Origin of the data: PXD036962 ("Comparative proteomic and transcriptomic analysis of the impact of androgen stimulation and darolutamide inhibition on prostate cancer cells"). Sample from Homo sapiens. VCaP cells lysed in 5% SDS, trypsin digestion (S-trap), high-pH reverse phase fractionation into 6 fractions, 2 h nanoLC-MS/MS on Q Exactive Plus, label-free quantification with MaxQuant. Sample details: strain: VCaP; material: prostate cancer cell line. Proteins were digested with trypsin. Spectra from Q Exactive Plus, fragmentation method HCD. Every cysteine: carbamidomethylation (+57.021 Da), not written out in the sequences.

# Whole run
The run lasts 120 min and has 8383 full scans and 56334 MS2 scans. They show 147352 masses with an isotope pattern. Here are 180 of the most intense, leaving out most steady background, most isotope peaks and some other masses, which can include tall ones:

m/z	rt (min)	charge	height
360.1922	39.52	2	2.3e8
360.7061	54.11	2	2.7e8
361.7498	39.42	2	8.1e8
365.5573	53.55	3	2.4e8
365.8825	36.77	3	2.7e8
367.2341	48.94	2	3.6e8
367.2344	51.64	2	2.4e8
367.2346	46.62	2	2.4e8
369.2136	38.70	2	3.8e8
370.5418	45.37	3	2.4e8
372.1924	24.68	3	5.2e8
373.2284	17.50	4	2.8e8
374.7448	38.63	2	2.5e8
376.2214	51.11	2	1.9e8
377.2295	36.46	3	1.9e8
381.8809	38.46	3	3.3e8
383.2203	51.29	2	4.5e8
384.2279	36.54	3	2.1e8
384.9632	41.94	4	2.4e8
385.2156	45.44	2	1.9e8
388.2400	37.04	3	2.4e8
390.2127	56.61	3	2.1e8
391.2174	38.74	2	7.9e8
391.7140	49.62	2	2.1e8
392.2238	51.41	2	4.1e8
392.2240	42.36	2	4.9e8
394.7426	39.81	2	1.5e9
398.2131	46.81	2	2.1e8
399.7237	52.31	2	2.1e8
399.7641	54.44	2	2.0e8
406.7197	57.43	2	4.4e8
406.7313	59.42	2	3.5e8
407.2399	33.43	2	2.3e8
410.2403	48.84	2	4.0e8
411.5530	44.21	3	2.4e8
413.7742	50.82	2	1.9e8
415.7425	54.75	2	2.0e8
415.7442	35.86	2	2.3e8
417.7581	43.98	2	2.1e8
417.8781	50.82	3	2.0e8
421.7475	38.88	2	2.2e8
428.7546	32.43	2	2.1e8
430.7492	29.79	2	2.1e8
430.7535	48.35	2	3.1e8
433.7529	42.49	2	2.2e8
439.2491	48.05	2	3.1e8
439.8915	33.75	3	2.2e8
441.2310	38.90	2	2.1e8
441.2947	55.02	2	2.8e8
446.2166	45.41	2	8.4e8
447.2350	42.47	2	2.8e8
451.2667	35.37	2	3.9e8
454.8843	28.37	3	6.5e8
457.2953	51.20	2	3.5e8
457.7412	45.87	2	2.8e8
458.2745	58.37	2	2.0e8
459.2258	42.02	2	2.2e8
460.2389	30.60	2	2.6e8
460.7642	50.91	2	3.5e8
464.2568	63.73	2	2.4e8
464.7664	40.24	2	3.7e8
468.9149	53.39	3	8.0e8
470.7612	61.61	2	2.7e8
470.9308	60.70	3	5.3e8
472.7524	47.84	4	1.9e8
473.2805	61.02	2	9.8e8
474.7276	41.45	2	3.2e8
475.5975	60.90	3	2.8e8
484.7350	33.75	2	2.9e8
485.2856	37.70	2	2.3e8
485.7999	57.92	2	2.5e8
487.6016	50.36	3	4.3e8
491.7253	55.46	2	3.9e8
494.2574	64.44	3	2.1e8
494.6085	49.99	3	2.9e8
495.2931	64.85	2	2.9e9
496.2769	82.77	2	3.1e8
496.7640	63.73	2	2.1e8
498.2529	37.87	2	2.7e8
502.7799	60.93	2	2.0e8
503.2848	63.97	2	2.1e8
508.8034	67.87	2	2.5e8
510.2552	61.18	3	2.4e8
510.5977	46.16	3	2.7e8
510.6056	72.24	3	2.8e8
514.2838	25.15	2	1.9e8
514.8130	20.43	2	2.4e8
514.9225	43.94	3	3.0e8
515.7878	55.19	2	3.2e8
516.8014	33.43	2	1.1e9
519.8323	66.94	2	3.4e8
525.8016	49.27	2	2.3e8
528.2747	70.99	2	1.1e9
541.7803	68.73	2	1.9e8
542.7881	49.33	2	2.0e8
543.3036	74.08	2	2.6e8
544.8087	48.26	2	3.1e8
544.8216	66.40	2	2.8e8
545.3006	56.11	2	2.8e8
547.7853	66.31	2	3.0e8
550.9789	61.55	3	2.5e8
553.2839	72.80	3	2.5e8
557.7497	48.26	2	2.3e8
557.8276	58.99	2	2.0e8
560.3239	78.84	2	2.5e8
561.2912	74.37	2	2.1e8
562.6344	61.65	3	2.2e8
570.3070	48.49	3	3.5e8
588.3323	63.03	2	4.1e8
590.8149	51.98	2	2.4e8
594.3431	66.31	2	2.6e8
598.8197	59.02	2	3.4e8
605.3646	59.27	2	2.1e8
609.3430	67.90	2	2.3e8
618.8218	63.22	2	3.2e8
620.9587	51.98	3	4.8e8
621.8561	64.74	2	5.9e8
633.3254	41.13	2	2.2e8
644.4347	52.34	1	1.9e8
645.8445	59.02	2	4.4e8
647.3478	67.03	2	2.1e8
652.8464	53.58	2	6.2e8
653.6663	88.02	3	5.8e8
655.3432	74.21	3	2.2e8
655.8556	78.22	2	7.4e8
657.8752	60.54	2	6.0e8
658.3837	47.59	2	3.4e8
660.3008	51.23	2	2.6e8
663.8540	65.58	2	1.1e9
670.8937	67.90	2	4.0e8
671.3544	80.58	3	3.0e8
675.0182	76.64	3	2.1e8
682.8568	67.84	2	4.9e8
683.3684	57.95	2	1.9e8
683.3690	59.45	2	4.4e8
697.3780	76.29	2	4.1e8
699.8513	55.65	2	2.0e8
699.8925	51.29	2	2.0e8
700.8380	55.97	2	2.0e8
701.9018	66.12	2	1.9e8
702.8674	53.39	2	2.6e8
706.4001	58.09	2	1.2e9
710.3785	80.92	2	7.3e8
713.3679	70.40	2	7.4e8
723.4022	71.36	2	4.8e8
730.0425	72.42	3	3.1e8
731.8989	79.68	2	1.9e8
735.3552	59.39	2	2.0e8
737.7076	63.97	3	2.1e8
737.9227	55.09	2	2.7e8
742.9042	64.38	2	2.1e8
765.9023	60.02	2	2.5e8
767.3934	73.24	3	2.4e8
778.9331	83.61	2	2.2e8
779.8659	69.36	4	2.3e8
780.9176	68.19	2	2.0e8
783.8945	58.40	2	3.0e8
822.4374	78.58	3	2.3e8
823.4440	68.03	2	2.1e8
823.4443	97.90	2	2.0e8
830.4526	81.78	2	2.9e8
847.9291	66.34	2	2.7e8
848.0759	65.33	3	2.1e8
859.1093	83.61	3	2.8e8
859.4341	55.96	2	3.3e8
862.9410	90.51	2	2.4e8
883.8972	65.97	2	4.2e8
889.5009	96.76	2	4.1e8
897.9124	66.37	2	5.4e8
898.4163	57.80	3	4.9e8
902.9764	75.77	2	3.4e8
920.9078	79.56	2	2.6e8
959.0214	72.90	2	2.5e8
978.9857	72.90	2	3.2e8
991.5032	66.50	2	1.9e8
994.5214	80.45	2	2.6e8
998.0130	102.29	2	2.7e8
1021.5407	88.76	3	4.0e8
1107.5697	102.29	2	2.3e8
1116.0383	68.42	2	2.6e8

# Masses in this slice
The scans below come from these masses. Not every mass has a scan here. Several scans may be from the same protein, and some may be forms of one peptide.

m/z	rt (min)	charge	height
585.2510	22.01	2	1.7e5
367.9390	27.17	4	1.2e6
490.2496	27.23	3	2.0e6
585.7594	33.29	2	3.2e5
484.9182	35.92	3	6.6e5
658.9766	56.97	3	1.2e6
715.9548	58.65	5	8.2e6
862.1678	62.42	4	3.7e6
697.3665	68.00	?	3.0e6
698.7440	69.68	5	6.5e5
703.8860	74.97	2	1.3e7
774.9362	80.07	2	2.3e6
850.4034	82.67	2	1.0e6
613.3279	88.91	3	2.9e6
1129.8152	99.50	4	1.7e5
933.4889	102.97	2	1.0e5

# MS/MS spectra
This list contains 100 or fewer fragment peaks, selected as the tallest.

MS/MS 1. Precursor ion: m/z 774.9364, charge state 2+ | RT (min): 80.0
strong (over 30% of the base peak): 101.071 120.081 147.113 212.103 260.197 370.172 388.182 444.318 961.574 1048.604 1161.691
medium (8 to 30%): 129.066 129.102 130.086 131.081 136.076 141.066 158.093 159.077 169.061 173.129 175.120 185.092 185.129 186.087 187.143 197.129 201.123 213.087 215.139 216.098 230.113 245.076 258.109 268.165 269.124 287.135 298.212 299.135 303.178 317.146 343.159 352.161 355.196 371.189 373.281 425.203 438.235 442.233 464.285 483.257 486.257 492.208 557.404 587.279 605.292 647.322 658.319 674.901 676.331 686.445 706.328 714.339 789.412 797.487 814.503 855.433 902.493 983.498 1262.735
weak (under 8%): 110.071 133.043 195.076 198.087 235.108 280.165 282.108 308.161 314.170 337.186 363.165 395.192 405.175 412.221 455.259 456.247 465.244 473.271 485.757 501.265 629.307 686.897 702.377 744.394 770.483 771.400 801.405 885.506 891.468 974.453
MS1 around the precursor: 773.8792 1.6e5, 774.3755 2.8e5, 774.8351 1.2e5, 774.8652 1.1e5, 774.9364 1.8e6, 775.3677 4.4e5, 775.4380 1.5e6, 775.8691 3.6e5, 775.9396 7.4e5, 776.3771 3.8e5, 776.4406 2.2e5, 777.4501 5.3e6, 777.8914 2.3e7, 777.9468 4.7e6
Likeliest peptide: ASQTLSFQEIALLK (prob. 99%)
Explained peaks:
| m/z | ion |
|---|---|
| 147.11 | y1 |
| 260.20 | y2 |
| 373.28 | y3 |
| 444.32 | y4 |
| 557.40 | y5 |
| 686.45 | y6 |
| 814.50 | y7 |
| 961.57 | y8 |
| 1048.60 | y9 |
| 1161.69 | y10 |
| 1262.74 | y11 |
| 159.08 | b2 |
| 287.14 | b3 |
| 388.18 | b4 |
| 501.27 | b5 |
| 129.10 | y1-H2O |
| 130.09 | y1-NH3 |
| 686.90 | y12-H2O++ |
| 141.07 | b2-H2O |
| 269.12 | b3-H2O |
| 370.17 | b4-H2O |
| 483.26 | b5-H2O |
| 974.45 | b9-H2O |
| 131.08 | a2 |
| 473.27 | a5 |
| 173.13 | internal LS-CO |
| 185.13 | internal IA |
| 187.14 | internal TL-CO |
| 197.13 | internal TL-H2O |
| 198.09 | internal SQ-H2O |
| 201.12 | internal LS |
| 212.10 | internal QT-H2O |
| 215.14 | internal TL |
| 216.10 | internal SQ |
| 230.11 | internal QT |
| 235.11 | internal SF |
| 258.11 | internal QE |
| 298.21 | internal IAL |
| 299.14 | internal SQT-H2O |
| 314.17 | internal EIA |
| 317.15 | internal SQT |
| 363.17 | internal SFQ |
| 405.18 | internal FQE |
| 442.23 | internal QEIA |
| 492.21 | internal SFQE |
| 101.07 | imm Q |
| 120.08 | imm F |

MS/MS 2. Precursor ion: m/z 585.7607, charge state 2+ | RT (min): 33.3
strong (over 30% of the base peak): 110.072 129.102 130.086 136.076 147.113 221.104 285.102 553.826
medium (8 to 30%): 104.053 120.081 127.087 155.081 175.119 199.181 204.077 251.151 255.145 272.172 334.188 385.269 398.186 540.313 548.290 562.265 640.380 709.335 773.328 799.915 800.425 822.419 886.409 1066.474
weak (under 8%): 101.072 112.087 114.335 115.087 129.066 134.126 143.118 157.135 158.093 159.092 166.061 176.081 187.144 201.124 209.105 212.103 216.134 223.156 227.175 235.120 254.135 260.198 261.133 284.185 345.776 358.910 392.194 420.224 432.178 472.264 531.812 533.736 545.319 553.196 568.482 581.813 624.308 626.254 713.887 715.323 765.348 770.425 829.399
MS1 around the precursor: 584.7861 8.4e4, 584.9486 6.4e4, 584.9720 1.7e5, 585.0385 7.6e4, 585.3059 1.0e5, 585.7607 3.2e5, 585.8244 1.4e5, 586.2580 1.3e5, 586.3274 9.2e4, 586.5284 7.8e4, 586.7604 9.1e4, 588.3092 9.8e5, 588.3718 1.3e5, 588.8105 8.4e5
Likeliest peptide: M(+15.99)HIFSM(+15.99)NMK (prob. 90%) / M(+15.99)HIFSMNM(+15.99)K (prob. 5%)
Localization is not certain.
Explained peaks, assuming the first:
| m/z | ion |
|---|---|
| 147.11 | y1 |
| 392.19 | y3 |
| 626.25 | y5 |
| 773.33 | y6 |
| 886.41 | y7 |
| 285.10 | b2 |
| 398.19 | b3 |
| 129.10 | y1-H2O |
| 130.09 | y1-NH3 |
| 562.27 | y5-CH4SO |
| 709.34 | y6-CH4SO |
| 822.42 | y7-CH4SO |
| 221.10 | b2-CH4SO |
| 334.19 | b3-CH4SO |
| 715.32 | b6-CH4SO |
| 104.05 | imm M |
| 110.07 | imm H |
| 120.08 | imm F |

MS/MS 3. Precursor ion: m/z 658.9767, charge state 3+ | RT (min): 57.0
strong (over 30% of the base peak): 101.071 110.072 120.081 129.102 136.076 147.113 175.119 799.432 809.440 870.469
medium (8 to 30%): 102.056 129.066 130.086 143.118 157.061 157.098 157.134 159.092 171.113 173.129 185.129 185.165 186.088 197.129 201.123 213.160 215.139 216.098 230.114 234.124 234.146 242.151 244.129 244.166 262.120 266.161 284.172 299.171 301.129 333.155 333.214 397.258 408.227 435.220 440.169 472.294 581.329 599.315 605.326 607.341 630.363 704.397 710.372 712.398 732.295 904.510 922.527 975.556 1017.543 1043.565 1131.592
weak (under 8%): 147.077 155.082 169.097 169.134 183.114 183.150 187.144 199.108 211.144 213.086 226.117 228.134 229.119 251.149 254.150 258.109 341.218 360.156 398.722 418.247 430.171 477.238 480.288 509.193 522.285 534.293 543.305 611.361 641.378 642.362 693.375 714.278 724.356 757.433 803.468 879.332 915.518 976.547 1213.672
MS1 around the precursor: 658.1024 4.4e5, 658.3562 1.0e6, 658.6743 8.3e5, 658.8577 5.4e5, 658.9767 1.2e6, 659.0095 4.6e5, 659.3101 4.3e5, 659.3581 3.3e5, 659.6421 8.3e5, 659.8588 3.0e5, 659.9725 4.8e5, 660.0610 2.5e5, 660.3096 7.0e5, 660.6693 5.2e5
Likeliest peptide: YHESSQM(+15.99)SSLVETFVSK (prob. 99%)
Explained peaks:
| m/z | ion |
|---|---|
| 147.11 | y1 |
| 234.15 | y2 |
| 333.21 | y3 |
| 581.33 | y5 |
| 710.37 | y6 |
| 809.44 | y7 |
| 922.53 | y8 |
| 301.13 | b2 |
| 430.17 | b3 |
| 732.30 | b6 |
| 879.33 | b7 |
| 440.17 | b7++ |
| 129.10 | y1-H2O |
| 130.09 | y1-NH3 |
| 904.51 | y8-H2O |
| 714.28 | b6-H2O |
| 435.22 | internal TFVS |
| 477.24 | internal VETF |
| 101.07 | imm Q |
| 102.06 | imm E |
| 110.07 | imm H |
| 120.08 | imm F |
| 136.08 | imm Y |
Apparently also in the isolation window: GVSSQETAGIGASAHLVNFK [z=3] - b2 157.10, b3 244.13, y3 408.23, y6 757.43, y10 1043.57, y12 1213.67

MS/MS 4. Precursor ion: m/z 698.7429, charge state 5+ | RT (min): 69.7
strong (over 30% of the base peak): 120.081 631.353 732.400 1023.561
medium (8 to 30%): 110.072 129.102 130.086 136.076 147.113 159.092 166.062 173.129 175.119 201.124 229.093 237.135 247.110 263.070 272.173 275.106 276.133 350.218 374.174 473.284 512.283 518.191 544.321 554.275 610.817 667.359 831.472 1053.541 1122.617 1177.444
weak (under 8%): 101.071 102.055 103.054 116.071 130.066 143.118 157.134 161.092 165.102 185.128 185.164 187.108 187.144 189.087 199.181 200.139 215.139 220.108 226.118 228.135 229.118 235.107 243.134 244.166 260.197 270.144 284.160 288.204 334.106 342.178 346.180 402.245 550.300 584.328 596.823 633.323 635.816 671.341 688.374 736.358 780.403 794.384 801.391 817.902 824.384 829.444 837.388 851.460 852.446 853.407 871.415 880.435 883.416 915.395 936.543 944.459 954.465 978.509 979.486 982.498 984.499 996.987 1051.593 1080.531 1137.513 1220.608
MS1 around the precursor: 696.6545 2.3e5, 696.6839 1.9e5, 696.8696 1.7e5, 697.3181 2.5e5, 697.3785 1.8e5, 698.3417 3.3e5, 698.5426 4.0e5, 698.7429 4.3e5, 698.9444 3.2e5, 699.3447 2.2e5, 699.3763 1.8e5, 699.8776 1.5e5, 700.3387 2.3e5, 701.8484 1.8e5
Likeliest peptide: VHLAEKGDGAELIWDKDDPSAM(+15.99)DFVTSAANLR with an M+2 precursor (prob. 98%)
Explained peaks:
| m/z | ion |
|---|---|
| 175.12 | y1 |
| 288.20 | y2 |
| 402.25 | y3 |
| 473.28 | y4 |
| 544.32 | y5 |
| 631.35 | y6 |
| 732.40 | y7 |
| 831.47 | y8 |
| 794.38 | y21+++ |
| 237.14 | b2 |
| 350.22 | b3 |
| 550.30 | b5 |
| 978.51 | b10 |
| 554.28 | b11++ |
| 610.82 | b12++ |
| 667.36 | b13++ |
| 817.90 | b15++ |
| 996.99 | b18++ |
| 837.39 | b23+++ |
| 157.13 | internal LA-CO |
| 161.09 | internal TS-CO |
| 173.13 | internal VT-CO |
| 185.13 | internal LA |
| 189.09 | internal TS |
| 200.14 | internal NL-CO |
| 201.12 | internal VT |
| 215.14 | internal EL-CO |
| 228.14 | internal NL |
| 243.13 | internal EL |
| 263.07 | internal M(+15.99)D |
| 334.11 | internal AM(+15.99)D |
| 518.19 | internal PSAM(+15.99)D |
| 102.06 | imm E |
| 110.07 | imm H |
| 120.08 | imm F |
| 159.09 | imm W |

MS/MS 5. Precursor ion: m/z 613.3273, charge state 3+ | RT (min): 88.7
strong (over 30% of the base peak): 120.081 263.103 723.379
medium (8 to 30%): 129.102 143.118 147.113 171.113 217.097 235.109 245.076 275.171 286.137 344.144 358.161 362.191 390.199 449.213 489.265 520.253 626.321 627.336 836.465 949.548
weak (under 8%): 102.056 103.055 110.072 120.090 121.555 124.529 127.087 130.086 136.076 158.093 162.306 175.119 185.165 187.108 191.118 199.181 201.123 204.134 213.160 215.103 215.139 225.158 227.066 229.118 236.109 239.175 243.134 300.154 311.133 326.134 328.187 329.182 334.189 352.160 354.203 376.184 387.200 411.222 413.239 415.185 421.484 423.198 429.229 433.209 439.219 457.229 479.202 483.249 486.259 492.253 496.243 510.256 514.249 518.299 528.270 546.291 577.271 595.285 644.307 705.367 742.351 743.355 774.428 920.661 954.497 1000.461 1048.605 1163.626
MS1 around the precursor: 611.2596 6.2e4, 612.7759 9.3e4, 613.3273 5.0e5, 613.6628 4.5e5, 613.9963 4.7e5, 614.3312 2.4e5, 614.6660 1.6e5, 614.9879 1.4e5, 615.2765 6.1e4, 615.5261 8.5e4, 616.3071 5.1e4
Likeliest peptide: FDLGLEDVLIPHVDAGK (prob. 99%)
Explained peaks:
| m/z | ion |
|---|---|
| 147.11 | y1 |
| 204.13 | y2 |
| 275.17 | y3 |
| 390.20 | y4 |
| 489.27 | y5 |
| 626.32 | y6 |
| 723.38 | y7 |
| 362.19 | y7++ |
| 836.47 | y8 |
| 949.55 | y9 |
| 1048.61 | y10 |
| 1163.63 | y11 |
| 263.10 | b2 |
| 376.18 | b3 |
| 433.21 | b4 |
| 546.29 | b5 |
| 129.10 | y1-H2O |
| 130.09 | y1-NH3 |
| 187.11 | y2-NH3 |
| 705.37 | y7-H2O |
| 235.11 | a2 |
| 518.30 | a5 |
| 143.12 | internal LG-CO |
| 171.11 | internal LG |
| 185.17 | internal VL-CO |
| 201.12 | internal DL-CO |
| 213.16 | internal VL |
| 215.10 | internal DV |
| 215.14 | internal LE-CO |
| 227.07 | internal ED-H2O |
| 229.12 | internal DL |
| 243.13 | internal LE |
| 245.08 | internal ED |
| 286.14 | internal DLG |
| 300.15 | internal GLE |
| 326.13 | internal EDV-H2O |
| 328.19 | internal DVL |
| 334.19 | internal PHV |
| 344.14 | internal EDV |
| 352.16 | internal HVD |
| 358.16 | internal LED |
| 413.24 | internal LGLE |
| 415.19 | internal GLED |
| 423.20 | internal HVDA |
| 449.21 | internal PHVD |
| 457.23 | internal LEDV |
| 520.25 | internal PHVDA |
| 577.27 | internal PHVDAG |
| 102.06 | imm E |
| 110.07 | imm H |
| 120.08 | imm F |

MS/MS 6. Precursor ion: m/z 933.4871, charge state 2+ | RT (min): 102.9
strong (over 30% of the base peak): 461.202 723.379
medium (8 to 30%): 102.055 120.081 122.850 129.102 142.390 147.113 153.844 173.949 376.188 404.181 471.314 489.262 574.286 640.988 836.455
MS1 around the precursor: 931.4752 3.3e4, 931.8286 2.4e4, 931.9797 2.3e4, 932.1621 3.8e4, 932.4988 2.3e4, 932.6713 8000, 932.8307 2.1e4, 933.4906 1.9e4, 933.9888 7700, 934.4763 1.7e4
Likeliest peptide: (+27.99)-FDLGLEDVLIPHVDAGK (prob. 40%)
Explained peaks:
| m/z | ion |
|---|---|
| 147.11 | y1 |
| 489.26 | y5 |
| 723.38 | y7 |
| 836.46 | y8 |
| 404.18 | b3 |
| 461.20 | b4 |
| 574.29 | b5 |
| 129.10 | y1-H2O |
| 376.19 | a3 |
| 102.06 | imm E |
| 120.08 | imm F |

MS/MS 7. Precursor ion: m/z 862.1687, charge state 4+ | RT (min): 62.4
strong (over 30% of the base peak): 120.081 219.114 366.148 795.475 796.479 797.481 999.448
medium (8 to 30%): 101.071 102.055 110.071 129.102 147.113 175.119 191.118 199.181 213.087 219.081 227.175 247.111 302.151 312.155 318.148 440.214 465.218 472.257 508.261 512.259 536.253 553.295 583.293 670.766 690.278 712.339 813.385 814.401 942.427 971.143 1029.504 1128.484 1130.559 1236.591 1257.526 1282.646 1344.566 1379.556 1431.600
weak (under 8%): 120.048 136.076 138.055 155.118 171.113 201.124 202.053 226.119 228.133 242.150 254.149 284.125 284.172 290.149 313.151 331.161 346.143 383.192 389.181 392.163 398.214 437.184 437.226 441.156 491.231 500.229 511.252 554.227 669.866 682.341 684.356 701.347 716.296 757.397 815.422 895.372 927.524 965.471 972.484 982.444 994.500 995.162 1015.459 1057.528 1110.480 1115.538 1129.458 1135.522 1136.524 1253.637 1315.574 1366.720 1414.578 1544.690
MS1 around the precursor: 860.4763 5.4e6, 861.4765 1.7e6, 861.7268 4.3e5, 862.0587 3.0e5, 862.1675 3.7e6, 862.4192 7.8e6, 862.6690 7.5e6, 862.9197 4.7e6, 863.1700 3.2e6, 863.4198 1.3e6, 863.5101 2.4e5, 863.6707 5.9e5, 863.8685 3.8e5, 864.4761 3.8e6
Likeliest peptide: FAM(+15.99)VAPDVQIEDGKGTILISSEEGETEANNHK (prob. 99%)
Explained peaks:
| m/z | ion |
|---|---|
| 147.11 | y1 |
| 284.17 | y2 |
| 398.21 | y3 |
| 512.26 | y4 |
| 583.29 | y5 |
| 712.34 | y6 |
| 813.39 | y7 |
| 942.43 | y8 |
| 999.45 | y9 |
| 500.23 | y9++ |
| 1128.48 | y10 |
| 1257.53 | y11 |
| 1344.57 | y12 |
| 1431.60 | y13 |
| 716.30 | y13++ |
| 1544.69 | y14 |
| 1057.53 | y20++ |
| 219.11 | b2 |
| 366.15 | b3 |
| 465.22 | b4 |
| 536.25 | b5 |
| 129.10 | y1-H2O |
| 1110.48 | y10-H2O |
| 1414.58 | y13-NH3 |
| 302.15 | b3-CH4SO |
| 472.26 | b5-CH4SO |
| 191.12 | a2 |
| 508.26 | a5 |
| 284.13 | internal APD |
| 312.16 | internal PDV |
| 318.15 | internal AM(+15.99)V |
| 383.19 | internal VAPD |
| 440.21 | internal PDVQ |
| 553.30 | internal PDVQI |
| 682.34 | internal PDVQIE |
| 101.07 | imm Q |
| 102.06 | imm E |
| 110.07 | imm H |
| 120.08 | imm F |

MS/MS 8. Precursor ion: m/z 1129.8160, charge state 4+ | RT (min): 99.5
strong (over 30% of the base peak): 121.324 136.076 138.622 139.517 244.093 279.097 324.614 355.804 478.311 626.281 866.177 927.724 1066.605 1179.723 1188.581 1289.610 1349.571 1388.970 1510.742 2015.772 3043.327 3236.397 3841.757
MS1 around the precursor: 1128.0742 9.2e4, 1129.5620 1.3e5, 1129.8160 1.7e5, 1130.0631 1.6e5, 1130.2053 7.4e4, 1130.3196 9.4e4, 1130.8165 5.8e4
Likeliest peptide: unidentified

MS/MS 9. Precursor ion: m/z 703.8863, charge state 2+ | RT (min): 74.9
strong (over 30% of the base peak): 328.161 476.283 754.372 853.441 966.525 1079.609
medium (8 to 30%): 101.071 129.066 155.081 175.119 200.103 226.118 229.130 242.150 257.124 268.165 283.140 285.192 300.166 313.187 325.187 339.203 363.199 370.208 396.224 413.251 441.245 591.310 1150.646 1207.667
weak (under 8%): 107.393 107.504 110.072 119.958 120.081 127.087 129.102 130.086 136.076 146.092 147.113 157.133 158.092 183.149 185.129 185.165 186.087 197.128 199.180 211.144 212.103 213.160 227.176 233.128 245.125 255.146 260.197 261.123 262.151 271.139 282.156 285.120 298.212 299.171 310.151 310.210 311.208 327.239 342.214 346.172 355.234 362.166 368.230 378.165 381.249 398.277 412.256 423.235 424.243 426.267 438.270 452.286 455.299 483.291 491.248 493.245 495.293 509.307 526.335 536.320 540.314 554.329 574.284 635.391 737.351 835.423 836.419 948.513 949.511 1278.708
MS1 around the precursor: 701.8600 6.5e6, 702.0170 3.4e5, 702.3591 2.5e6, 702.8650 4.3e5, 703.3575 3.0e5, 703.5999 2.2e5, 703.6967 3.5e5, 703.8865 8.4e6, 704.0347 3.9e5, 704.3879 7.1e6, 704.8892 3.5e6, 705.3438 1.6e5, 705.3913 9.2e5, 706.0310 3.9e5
Likeliest peptide: GAAGALLVYDITSR (prob. 99%)
Explained peaks:
| m/z | ion |
|---|---|
| 175.12 | y1 |
| 262.15 | y2 |
| 363.20 | y3 |
| 476.28 | y4 |
| 591.31 | y5 |
| 754.37 | y6 |
| 853.44 | y7 |
| 966.53 | y8 |
| 1079.61 | y9 |
| 540.31 | y9++ |
| 1150.65 | y10 |
| 1207.67 | y11 |
| 1278.71 | y12 |
| 129.07 | b2 |
| 200.10 | b3 |
| 257.12 | b4 |
| 328.16 | b5 |
| 441.25 | b6 |
| 554.33 | b7 |
| 158.09 | y1-NH3 |
| 245.13 | y2-NH3 |
| 346.17 | y3-NH3 |
| 574.28 | y5-NH3 |
| 737.35 | y6-NH3 |
| 835.42 | y7-H2O |
| 836.42 | y7-NH3 |
| 948.51 | y8-H2O |
| 310.15 | b5-H2O |
| 423.24 | b6-H2O |
| 536.32 | b7-H2O |
| 635.39 | b8-H2O |
| 101.07 | a2 |
| 229.13 | a4 |
| 300.17 | a5 |
| 413.25 | a6 |
| 526.34 | a7 |
| 157.13 | internal AL-CO |
| 185.13 | internal AL |
| 185.17 | internal LV-CO |
| 199.18 | internal LL-CO |
| 213.16 | internal LV |
| 227.18 | internal LL |
| 242.15 | internal GAL |
| 271.14 | internal AAGA |
| 298.21 | internal ALL |
| 313.19 | internal AGAL |
| 355.23 | internal GALL |
| 378.17 | internal VYD |
| 491.25 | internal LVYD |
| 136.08 | imm Y |
| 949.51 | y8-H2O 13C |

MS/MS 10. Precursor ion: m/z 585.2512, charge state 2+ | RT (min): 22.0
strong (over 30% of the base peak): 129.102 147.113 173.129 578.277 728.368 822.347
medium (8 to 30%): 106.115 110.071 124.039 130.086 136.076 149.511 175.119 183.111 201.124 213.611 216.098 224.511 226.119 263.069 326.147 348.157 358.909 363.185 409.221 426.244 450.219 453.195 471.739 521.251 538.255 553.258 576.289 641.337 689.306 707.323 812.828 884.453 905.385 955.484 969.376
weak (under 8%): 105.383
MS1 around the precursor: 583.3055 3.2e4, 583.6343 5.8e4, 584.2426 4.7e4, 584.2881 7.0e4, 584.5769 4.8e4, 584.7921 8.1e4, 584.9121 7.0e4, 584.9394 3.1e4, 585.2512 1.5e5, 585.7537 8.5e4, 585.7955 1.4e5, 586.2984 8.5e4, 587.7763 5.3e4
Likeliest peptide: SLM(+15.99)DEGASSEK (prob. 99%)
Explained peaks:
| m/z | ion |
|---|---|
| 147.11 | y1 |
| 363.19 | y3 |
| 450.22 | y4 |
| 521.25 | y5 |
| 578.28 | y6 |
| 707.32 | y7 |
| 822.35 | y8 |
| 969.38 | y9 |
| 201.12 | b2 |
| 348.16 | b3 |
| 129.10 | y1-H2O |
| 130.09 | y1-NH3 |
| 689.31 | y7-H2O |
| 905.39 | y9-CH4SO |
| 183.11 | b2-H2O |
| 173.13 | a2 |
| 216.10 | internal GAS |
| 263.07 | internal M(+15.99)D |

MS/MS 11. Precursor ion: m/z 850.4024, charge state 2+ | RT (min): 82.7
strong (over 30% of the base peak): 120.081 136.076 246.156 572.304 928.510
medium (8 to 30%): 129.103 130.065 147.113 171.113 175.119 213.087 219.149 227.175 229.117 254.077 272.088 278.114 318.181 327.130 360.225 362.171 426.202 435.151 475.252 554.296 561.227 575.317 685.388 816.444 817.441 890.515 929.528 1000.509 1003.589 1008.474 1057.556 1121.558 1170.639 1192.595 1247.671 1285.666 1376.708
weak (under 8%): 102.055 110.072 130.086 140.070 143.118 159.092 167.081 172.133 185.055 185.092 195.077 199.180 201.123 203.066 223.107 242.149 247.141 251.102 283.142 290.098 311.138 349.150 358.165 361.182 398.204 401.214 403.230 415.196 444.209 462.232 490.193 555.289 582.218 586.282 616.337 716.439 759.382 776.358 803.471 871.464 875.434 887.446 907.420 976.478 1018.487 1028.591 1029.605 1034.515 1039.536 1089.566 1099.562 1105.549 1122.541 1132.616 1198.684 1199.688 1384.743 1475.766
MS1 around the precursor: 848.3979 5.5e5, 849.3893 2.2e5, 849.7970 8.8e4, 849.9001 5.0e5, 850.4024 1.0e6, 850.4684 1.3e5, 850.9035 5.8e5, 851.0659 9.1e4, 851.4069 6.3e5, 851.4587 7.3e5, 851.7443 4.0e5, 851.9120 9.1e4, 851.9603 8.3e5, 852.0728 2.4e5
Likeliest peptide: ETYNALTNW(+31.99)LTDAR (prob. 85%)
Explained peaks:
| m/z | ion |
|---|---|
| 175.12 | y1 |
| 246.16 | y2 |
| 361.18 | y3 |
| 462.23 | y4 |
| 575.32 | y5 |
| 1008.47 | y8 |
| 1121.56 | y9 |
| 1192.60 | y10 |
| 907.42 | b8 |
| 213.09 | b2-H2O |
| 490.19 | b4-H2O |
| 561.23 | b5-H2O |
| 776.36 | b7-NH3 |
| 102.06 | a1 |
| 349.15 | internal YNA |
| 136.08 | imm Y |
| 159.09 | imm W |

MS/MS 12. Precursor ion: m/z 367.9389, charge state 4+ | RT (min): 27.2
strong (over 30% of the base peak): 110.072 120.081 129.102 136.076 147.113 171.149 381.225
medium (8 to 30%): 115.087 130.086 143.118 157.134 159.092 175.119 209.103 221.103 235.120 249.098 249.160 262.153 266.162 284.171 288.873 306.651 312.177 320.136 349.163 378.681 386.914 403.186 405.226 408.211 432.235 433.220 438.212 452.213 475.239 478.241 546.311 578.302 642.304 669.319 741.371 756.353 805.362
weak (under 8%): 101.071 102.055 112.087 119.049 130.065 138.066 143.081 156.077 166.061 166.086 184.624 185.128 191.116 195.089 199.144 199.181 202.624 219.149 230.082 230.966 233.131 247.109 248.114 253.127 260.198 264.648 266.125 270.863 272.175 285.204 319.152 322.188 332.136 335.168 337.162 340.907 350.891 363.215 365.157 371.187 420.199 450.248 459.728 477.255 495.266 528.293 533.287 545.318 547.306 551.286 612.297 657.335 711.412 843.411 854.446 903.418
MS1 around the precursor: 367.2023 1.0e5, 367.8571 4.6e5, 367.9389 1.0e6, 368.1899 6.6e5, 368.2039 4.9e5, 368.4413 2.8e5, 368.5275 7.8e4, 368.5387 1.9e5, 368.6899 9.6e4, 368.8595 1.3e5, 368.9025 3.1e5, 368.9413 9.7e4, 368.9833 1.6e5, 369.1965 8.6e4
Likeliest peptide: TQHAILYM(+15.99)NPHK (prob. 99%)
Explained peaks:
| m/z | ion |
|---|---|
| 147.11 | y1 |
| 284.17 | y2 |
| 381.23 | y3 |
| 191.12 | y3++ |
| 495.27 | y4 |
| 642.30 | y5 |
| 805.36 | y6 |
| 403.19 | y6++ |
| 459.73 | y7++ |
| 438.21 | b4 |
| 551.29 | b5 |
| 129.10 | y1-H2O |
| 130.09 | y1-NH3 |
| 266.16 | y2-H2O |
| 363.22 | y3-H2O |
| 477.26 | y4-H2O |
| 478.24 | y4-NH3 |
| 578.30 | y5-CH4SO |
| 741.37 | y6-CH4SO |
| 371.19 | y6-CH4SO++ |
| 854.45 | y7-CH4SO |
| 349.16 | b3-H2O |
| 420.20 | b4-H2O |
| 533.29 | b5-H2O |
| 322.19 | internal HAI |
| 337.16 | internal QHA |
| 450.25 | internal QHAI |
| 101.07 | imm Q |
| 110.07 | imm H |
| 136.08 | imm Y |

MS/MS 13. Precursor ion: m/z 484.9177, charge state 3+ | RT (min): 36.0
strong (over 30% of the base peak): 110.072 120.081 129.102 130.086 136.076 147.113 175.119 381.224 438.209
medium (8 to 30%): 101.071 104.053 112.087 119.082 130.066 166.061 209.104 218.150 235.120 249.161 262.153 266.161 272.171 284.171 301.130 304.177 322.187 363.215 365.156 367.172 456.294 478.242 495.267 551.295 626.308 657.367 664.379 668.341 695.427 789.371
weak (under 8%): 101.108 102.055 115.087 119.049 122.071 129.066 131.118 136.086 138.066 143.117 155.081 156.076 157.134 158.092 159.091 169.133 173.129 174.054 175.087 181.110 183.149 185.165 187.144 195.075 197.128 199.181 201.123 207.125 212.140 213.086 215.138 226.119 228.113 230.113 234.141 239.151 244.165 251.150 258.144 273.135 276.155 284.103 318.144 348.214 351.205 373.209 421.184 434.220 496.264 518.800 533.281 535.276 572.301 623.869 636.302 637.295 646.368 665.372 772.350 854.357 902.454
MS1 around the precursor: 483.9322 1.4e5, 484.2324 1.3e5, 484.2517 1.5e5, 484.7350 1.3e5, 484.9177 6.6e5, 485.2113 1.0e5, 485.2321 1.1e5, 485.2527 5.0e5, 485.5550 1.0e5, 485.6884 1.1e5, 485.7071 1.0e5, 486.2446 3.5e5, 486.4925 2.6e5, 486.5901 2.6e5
Against scan 12, this peptide measures about 16.00 Da lighter. Shared peaks include scan 12's b4, b5, y1, y2, y3 and y4. Shifted by that mass: that scan's y5 to 626.31, y6 to 789.37.
Likeliest peptide: TQHAILYMNPHK (prob. 99%)
Explained peaks:
| m/z | ion |
|---|---|
| 147.11 | y1 |
| 284.17 | y2 |
| 381.22 | y3 |
| 495.27 | y4 |
| 626.31 | y5 |
| 789.37 | y6 |
| 902.45 | y7 |
| 230.11 | b2 |
| 367.17 | b3 |
| 438.21 | b4 |
| 551.30 | b5 |
| 664.38 | b6 |
| 129.10 | y1-H2O |
| 130.09 | y1-NH3 |
| 266.16 | y2-H2O |
| 363.22 | y3-H2O |
| 478.24 | y4-NH3 |
| 772.35 | y6-NH3 |
| 535.28 | y9-NH3++ |
| 213.09 | b2-NH3 |
| 175.09 | b3-H2O++ |
| 421.18 | b4-NH3 |
| 533.28 | b5-H2O |
| 646.37 | b6-H2O |
| 181.11 | internal HA-CO |
| 207.13 | internal PH-CO |
| 209.10 | internal HA |
| 235.12 | internal PH |
| 322.19 | internal HAI |
| 101.07 | imm Q |
| 101.11 | imm K |
| 104.05 | imm M |
| 110.07 | imm H |
| 136.08 | imm Y |

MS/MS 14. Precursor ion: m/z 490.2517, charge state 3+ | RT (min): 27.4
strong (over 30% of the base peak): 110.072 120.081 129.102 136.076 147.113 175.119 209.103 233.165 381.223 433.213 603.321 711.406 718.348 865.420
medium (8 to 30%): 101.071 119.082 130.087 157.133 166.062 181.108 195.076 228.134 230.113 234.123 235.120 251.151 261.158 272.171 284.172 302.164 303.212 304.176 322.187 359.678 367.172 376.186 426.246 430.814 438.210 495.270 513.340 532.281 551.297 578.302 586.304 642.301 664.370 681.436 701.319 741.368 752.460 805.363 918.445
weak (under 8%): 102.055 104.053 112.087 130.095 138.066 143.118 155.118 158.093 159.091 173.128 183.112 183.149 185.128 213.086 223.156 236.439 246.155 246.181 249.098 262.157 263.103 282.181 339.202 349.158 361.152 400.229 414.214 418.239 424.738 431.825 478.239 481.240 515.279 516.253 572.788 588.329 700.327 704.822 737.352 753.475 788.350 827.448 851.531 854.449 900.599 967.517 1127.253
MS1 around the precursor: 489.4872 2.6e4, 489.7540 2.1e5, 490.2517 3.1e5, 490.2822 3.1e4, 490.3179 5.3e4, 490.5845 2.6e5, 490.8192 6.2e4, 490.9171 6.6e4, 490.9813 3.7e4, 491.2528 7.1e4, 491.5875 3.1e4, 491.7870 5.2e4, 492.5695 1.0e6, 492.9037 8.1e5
The same neutral mass as scan 12, at another charge and at about the same time. Recurring here: scan 12's b4, b5, y1, y2, y3, y4, y5 and y6.
Likeliest peptide: TQHAILYM(+15.99)NPHK (prob. 99%)
Explained peaks:
| m/z | ion |
|---|---|
| 147.11 | y1 |
| 284.17 | y2 |
| 381.22 | y3 |
| 495.27 | y4 |
| 642.30 | y5 |
| 805.36 | y6 |
| 918.45 | y7 |
| 230.11 | b2 |
| 367.17 | b3 |
| 438.21 | b4 |
| 551.30 | b5 |
| 664.37 | b6 |
| 827.45 | b7 |
| 129.10 | y1-H2O |
| 130.09 | y1-NH3 |
| 478.24 | y4-NH3 |
| 578.30 | y5-CH4SO |
| 741.37 | y6-CH4SO |
| 788.35 | y6-NH3 |
| 854.45 | y7-CH4SO |
| 213.09 | b2-NH3 |
| 349.16 | b3-H2O |
| 322.19 | internal HAI |
| 101.07 | imm Q |
| 104.05 | imm M |
| 110.07 | imm H |
| 136.08 | imm Y |

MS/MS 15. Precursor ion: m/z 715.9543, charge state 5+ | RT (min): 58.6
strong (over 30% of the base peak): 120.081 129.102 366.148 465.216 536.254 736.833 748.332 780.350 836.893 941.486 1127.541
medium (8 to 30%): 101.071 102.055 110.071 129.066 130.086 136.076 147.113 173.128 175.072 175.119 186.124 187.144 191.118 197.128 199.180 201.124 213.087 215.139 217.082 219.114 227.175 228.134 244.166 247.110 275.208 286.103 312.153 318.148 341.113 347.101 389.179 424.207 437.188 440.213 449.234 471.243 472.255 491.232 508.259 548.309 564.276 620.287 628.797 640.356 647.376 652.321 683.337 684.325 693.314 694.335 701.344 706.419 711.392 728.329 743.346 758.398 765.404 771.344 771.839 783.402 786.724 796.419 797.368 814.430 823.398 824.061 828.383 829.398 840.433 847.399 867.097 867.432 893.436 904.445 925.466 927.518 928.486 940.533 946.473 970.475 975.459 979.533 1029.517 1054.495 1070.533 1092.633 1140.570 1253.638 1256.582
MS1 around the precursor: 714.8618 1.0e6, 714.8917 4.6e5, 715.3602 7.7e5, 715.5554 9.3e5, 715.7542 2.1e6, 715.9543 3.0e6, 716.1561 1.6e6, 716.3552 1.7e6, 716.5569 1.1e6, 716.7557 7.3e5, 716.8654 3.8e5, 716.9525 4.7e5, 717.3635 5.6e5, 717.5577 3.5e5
Likeliest peptide: FAM(+15.99)VAPDVQIEDGKGTILISSEEGETEANNHKK with an M+2 precursor (prob. 99%)
Explained peaks:
| m/z | ion |
|---|---|
| 147.11 | y1 |
| 275.21 | y2 |
| 640.36 | y5 |
| 711.39 | y6 |
| 840.43 | y7 |
| 941.49 | y8 |
| 471.24 | y8++ |
| 1070.53 | y9 |
| 1127.54 | y10 |
| 564.28 | y10++ |
| 1256.58 | y11 |
| 628.80 | y11++ |
| 693.31 | y12++ |
| 736.83 | y13++ |
| 780.35 | y14++ |
| 836.89 | y15++ |
| 893.44 | y16++ |
| 829.40 | y23+++ |
| 867.10 | y24+++ |
| 219.11 | b2 |
| 366.15 | b3 |
| 465.22 | b4 |
| 536.25 | b5 |
| 748.33 | b7 |
| 847.40 | b8 |
| 975.46 | b9 |
| 129.10 | y1-H2O |
| 130.09 | y1-NH3 |
| 823.40 | y7-NH3 |
| 620.29 | y11-NH3++ |
| 728.33 | y13-NH3++ |
| 771.34 | y14-H2O++ |
| 771.84 | y14-NH3++ |
| 828.38 | y15-NH3++ |
| 472.26 | b5-CH4SO |
| 783.40 | b8-CH4SO |
| 191.12 | a2 |
| 508.26 | a5 |
| 173.13 | internal IS-CO |
| 175.07 | internal SS |
| 186.12 | internal GK |
| 187.14 | internal TI-CO |
| 197.13 | internal TI-H2O |
| 199.18 | internal IL-CO |
| 201.12 | internal IS |
| 213.09 | internal PD |
| 215.14 | internal TI |
| 217.08 | internal SE |
| 227.18 | internal IL |
| 228.13 | internal VQ |
| 247.11 | internal M(+15.99)V |
| 312.15 | internal PDV |
| 318.15 | internal AM(+15.99)V |
| 437.19 | internal ANNH |
| 440.21 | internal PDVQ |
| 101.07 | imm Q |
| 102.06 | imm E |
| 110.07 | imm H |
| 120.08 | imm F |
| 867.43 | y24+++ 13C |

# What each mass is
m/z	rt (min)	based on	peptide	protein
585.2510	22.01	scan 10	SLM(+15.99)DEGASSEK	RBBP5
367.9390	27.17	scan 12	TQHAILYM(+15.99)NPHK	DHX29
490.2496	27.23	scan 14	TQHAILYM(+15.99)NPHK	DHX29
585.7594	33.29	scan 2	M(+15.99)HIFSM(+15.99)NMK (site uncertain)	UBA2
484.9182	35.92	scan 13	TQHAILYMNPHK	DHX29
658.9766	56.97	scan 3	YHESSQM(+15.99)SSLVETFVSK	DHX29
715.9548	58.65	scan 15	FAM(+15.99)VAPDVQIEDGKGTILISSEEGETEANNHKK with an M+2 precursor	UBA2
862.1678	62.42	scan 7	FAM(+15.99)VAPDVQIEDGKGTILISSEEGETEANNHK	UBA2
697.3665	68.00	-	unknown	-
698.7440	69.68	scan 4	VHLAEKGDGAELIWDKDDPSAM(+15.99)DFVTSAANLR with an M+2 precursor	UBA2
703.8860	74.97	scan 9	GAAGALLVYDITSR	RAB4A (or a close relative)
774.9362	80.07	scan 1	ASQTLSFQEIALLK	DHX29
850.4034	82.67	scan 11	ETYNALTNW(+31.99)LTDAR	RAB4A
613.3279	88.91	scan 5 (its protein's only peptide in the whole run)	FDLGLEDVLIPHVDAGK	MAN1A2 (rests on one peptide)
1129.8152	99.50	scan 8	unknown	-
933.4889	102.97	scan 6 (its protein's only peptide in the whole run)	(+27.99)-FDLGLEDVLIPHVDAGK (only a guess)	MAN1A2, if the peptide is right (rests on one peptide)

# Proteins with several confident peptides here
- Scans 1, 3, 12, 13 and 14: 3 peptides of ATP-dependent RNA helicase DHX29 (DHX29, Q7Z478). These scans cover residues 833-844, 956-972 and 1204-1217 of its 1369 residues.
- Scans 2, 4, 7 and 15: 4 peptides of SUMO-activating enzyme subunit 2 (UBA2, Q9UBT2). These scans cover residues 331-371 and 473-505 of its 640 residues.
- Scans 9 and 11: 2 peptides of Ras-related protein Rab-4A (RAB4A, P20338). These scans cover residues 85-112 of its 218 residues. 1 of the peptides could also come from a close relative.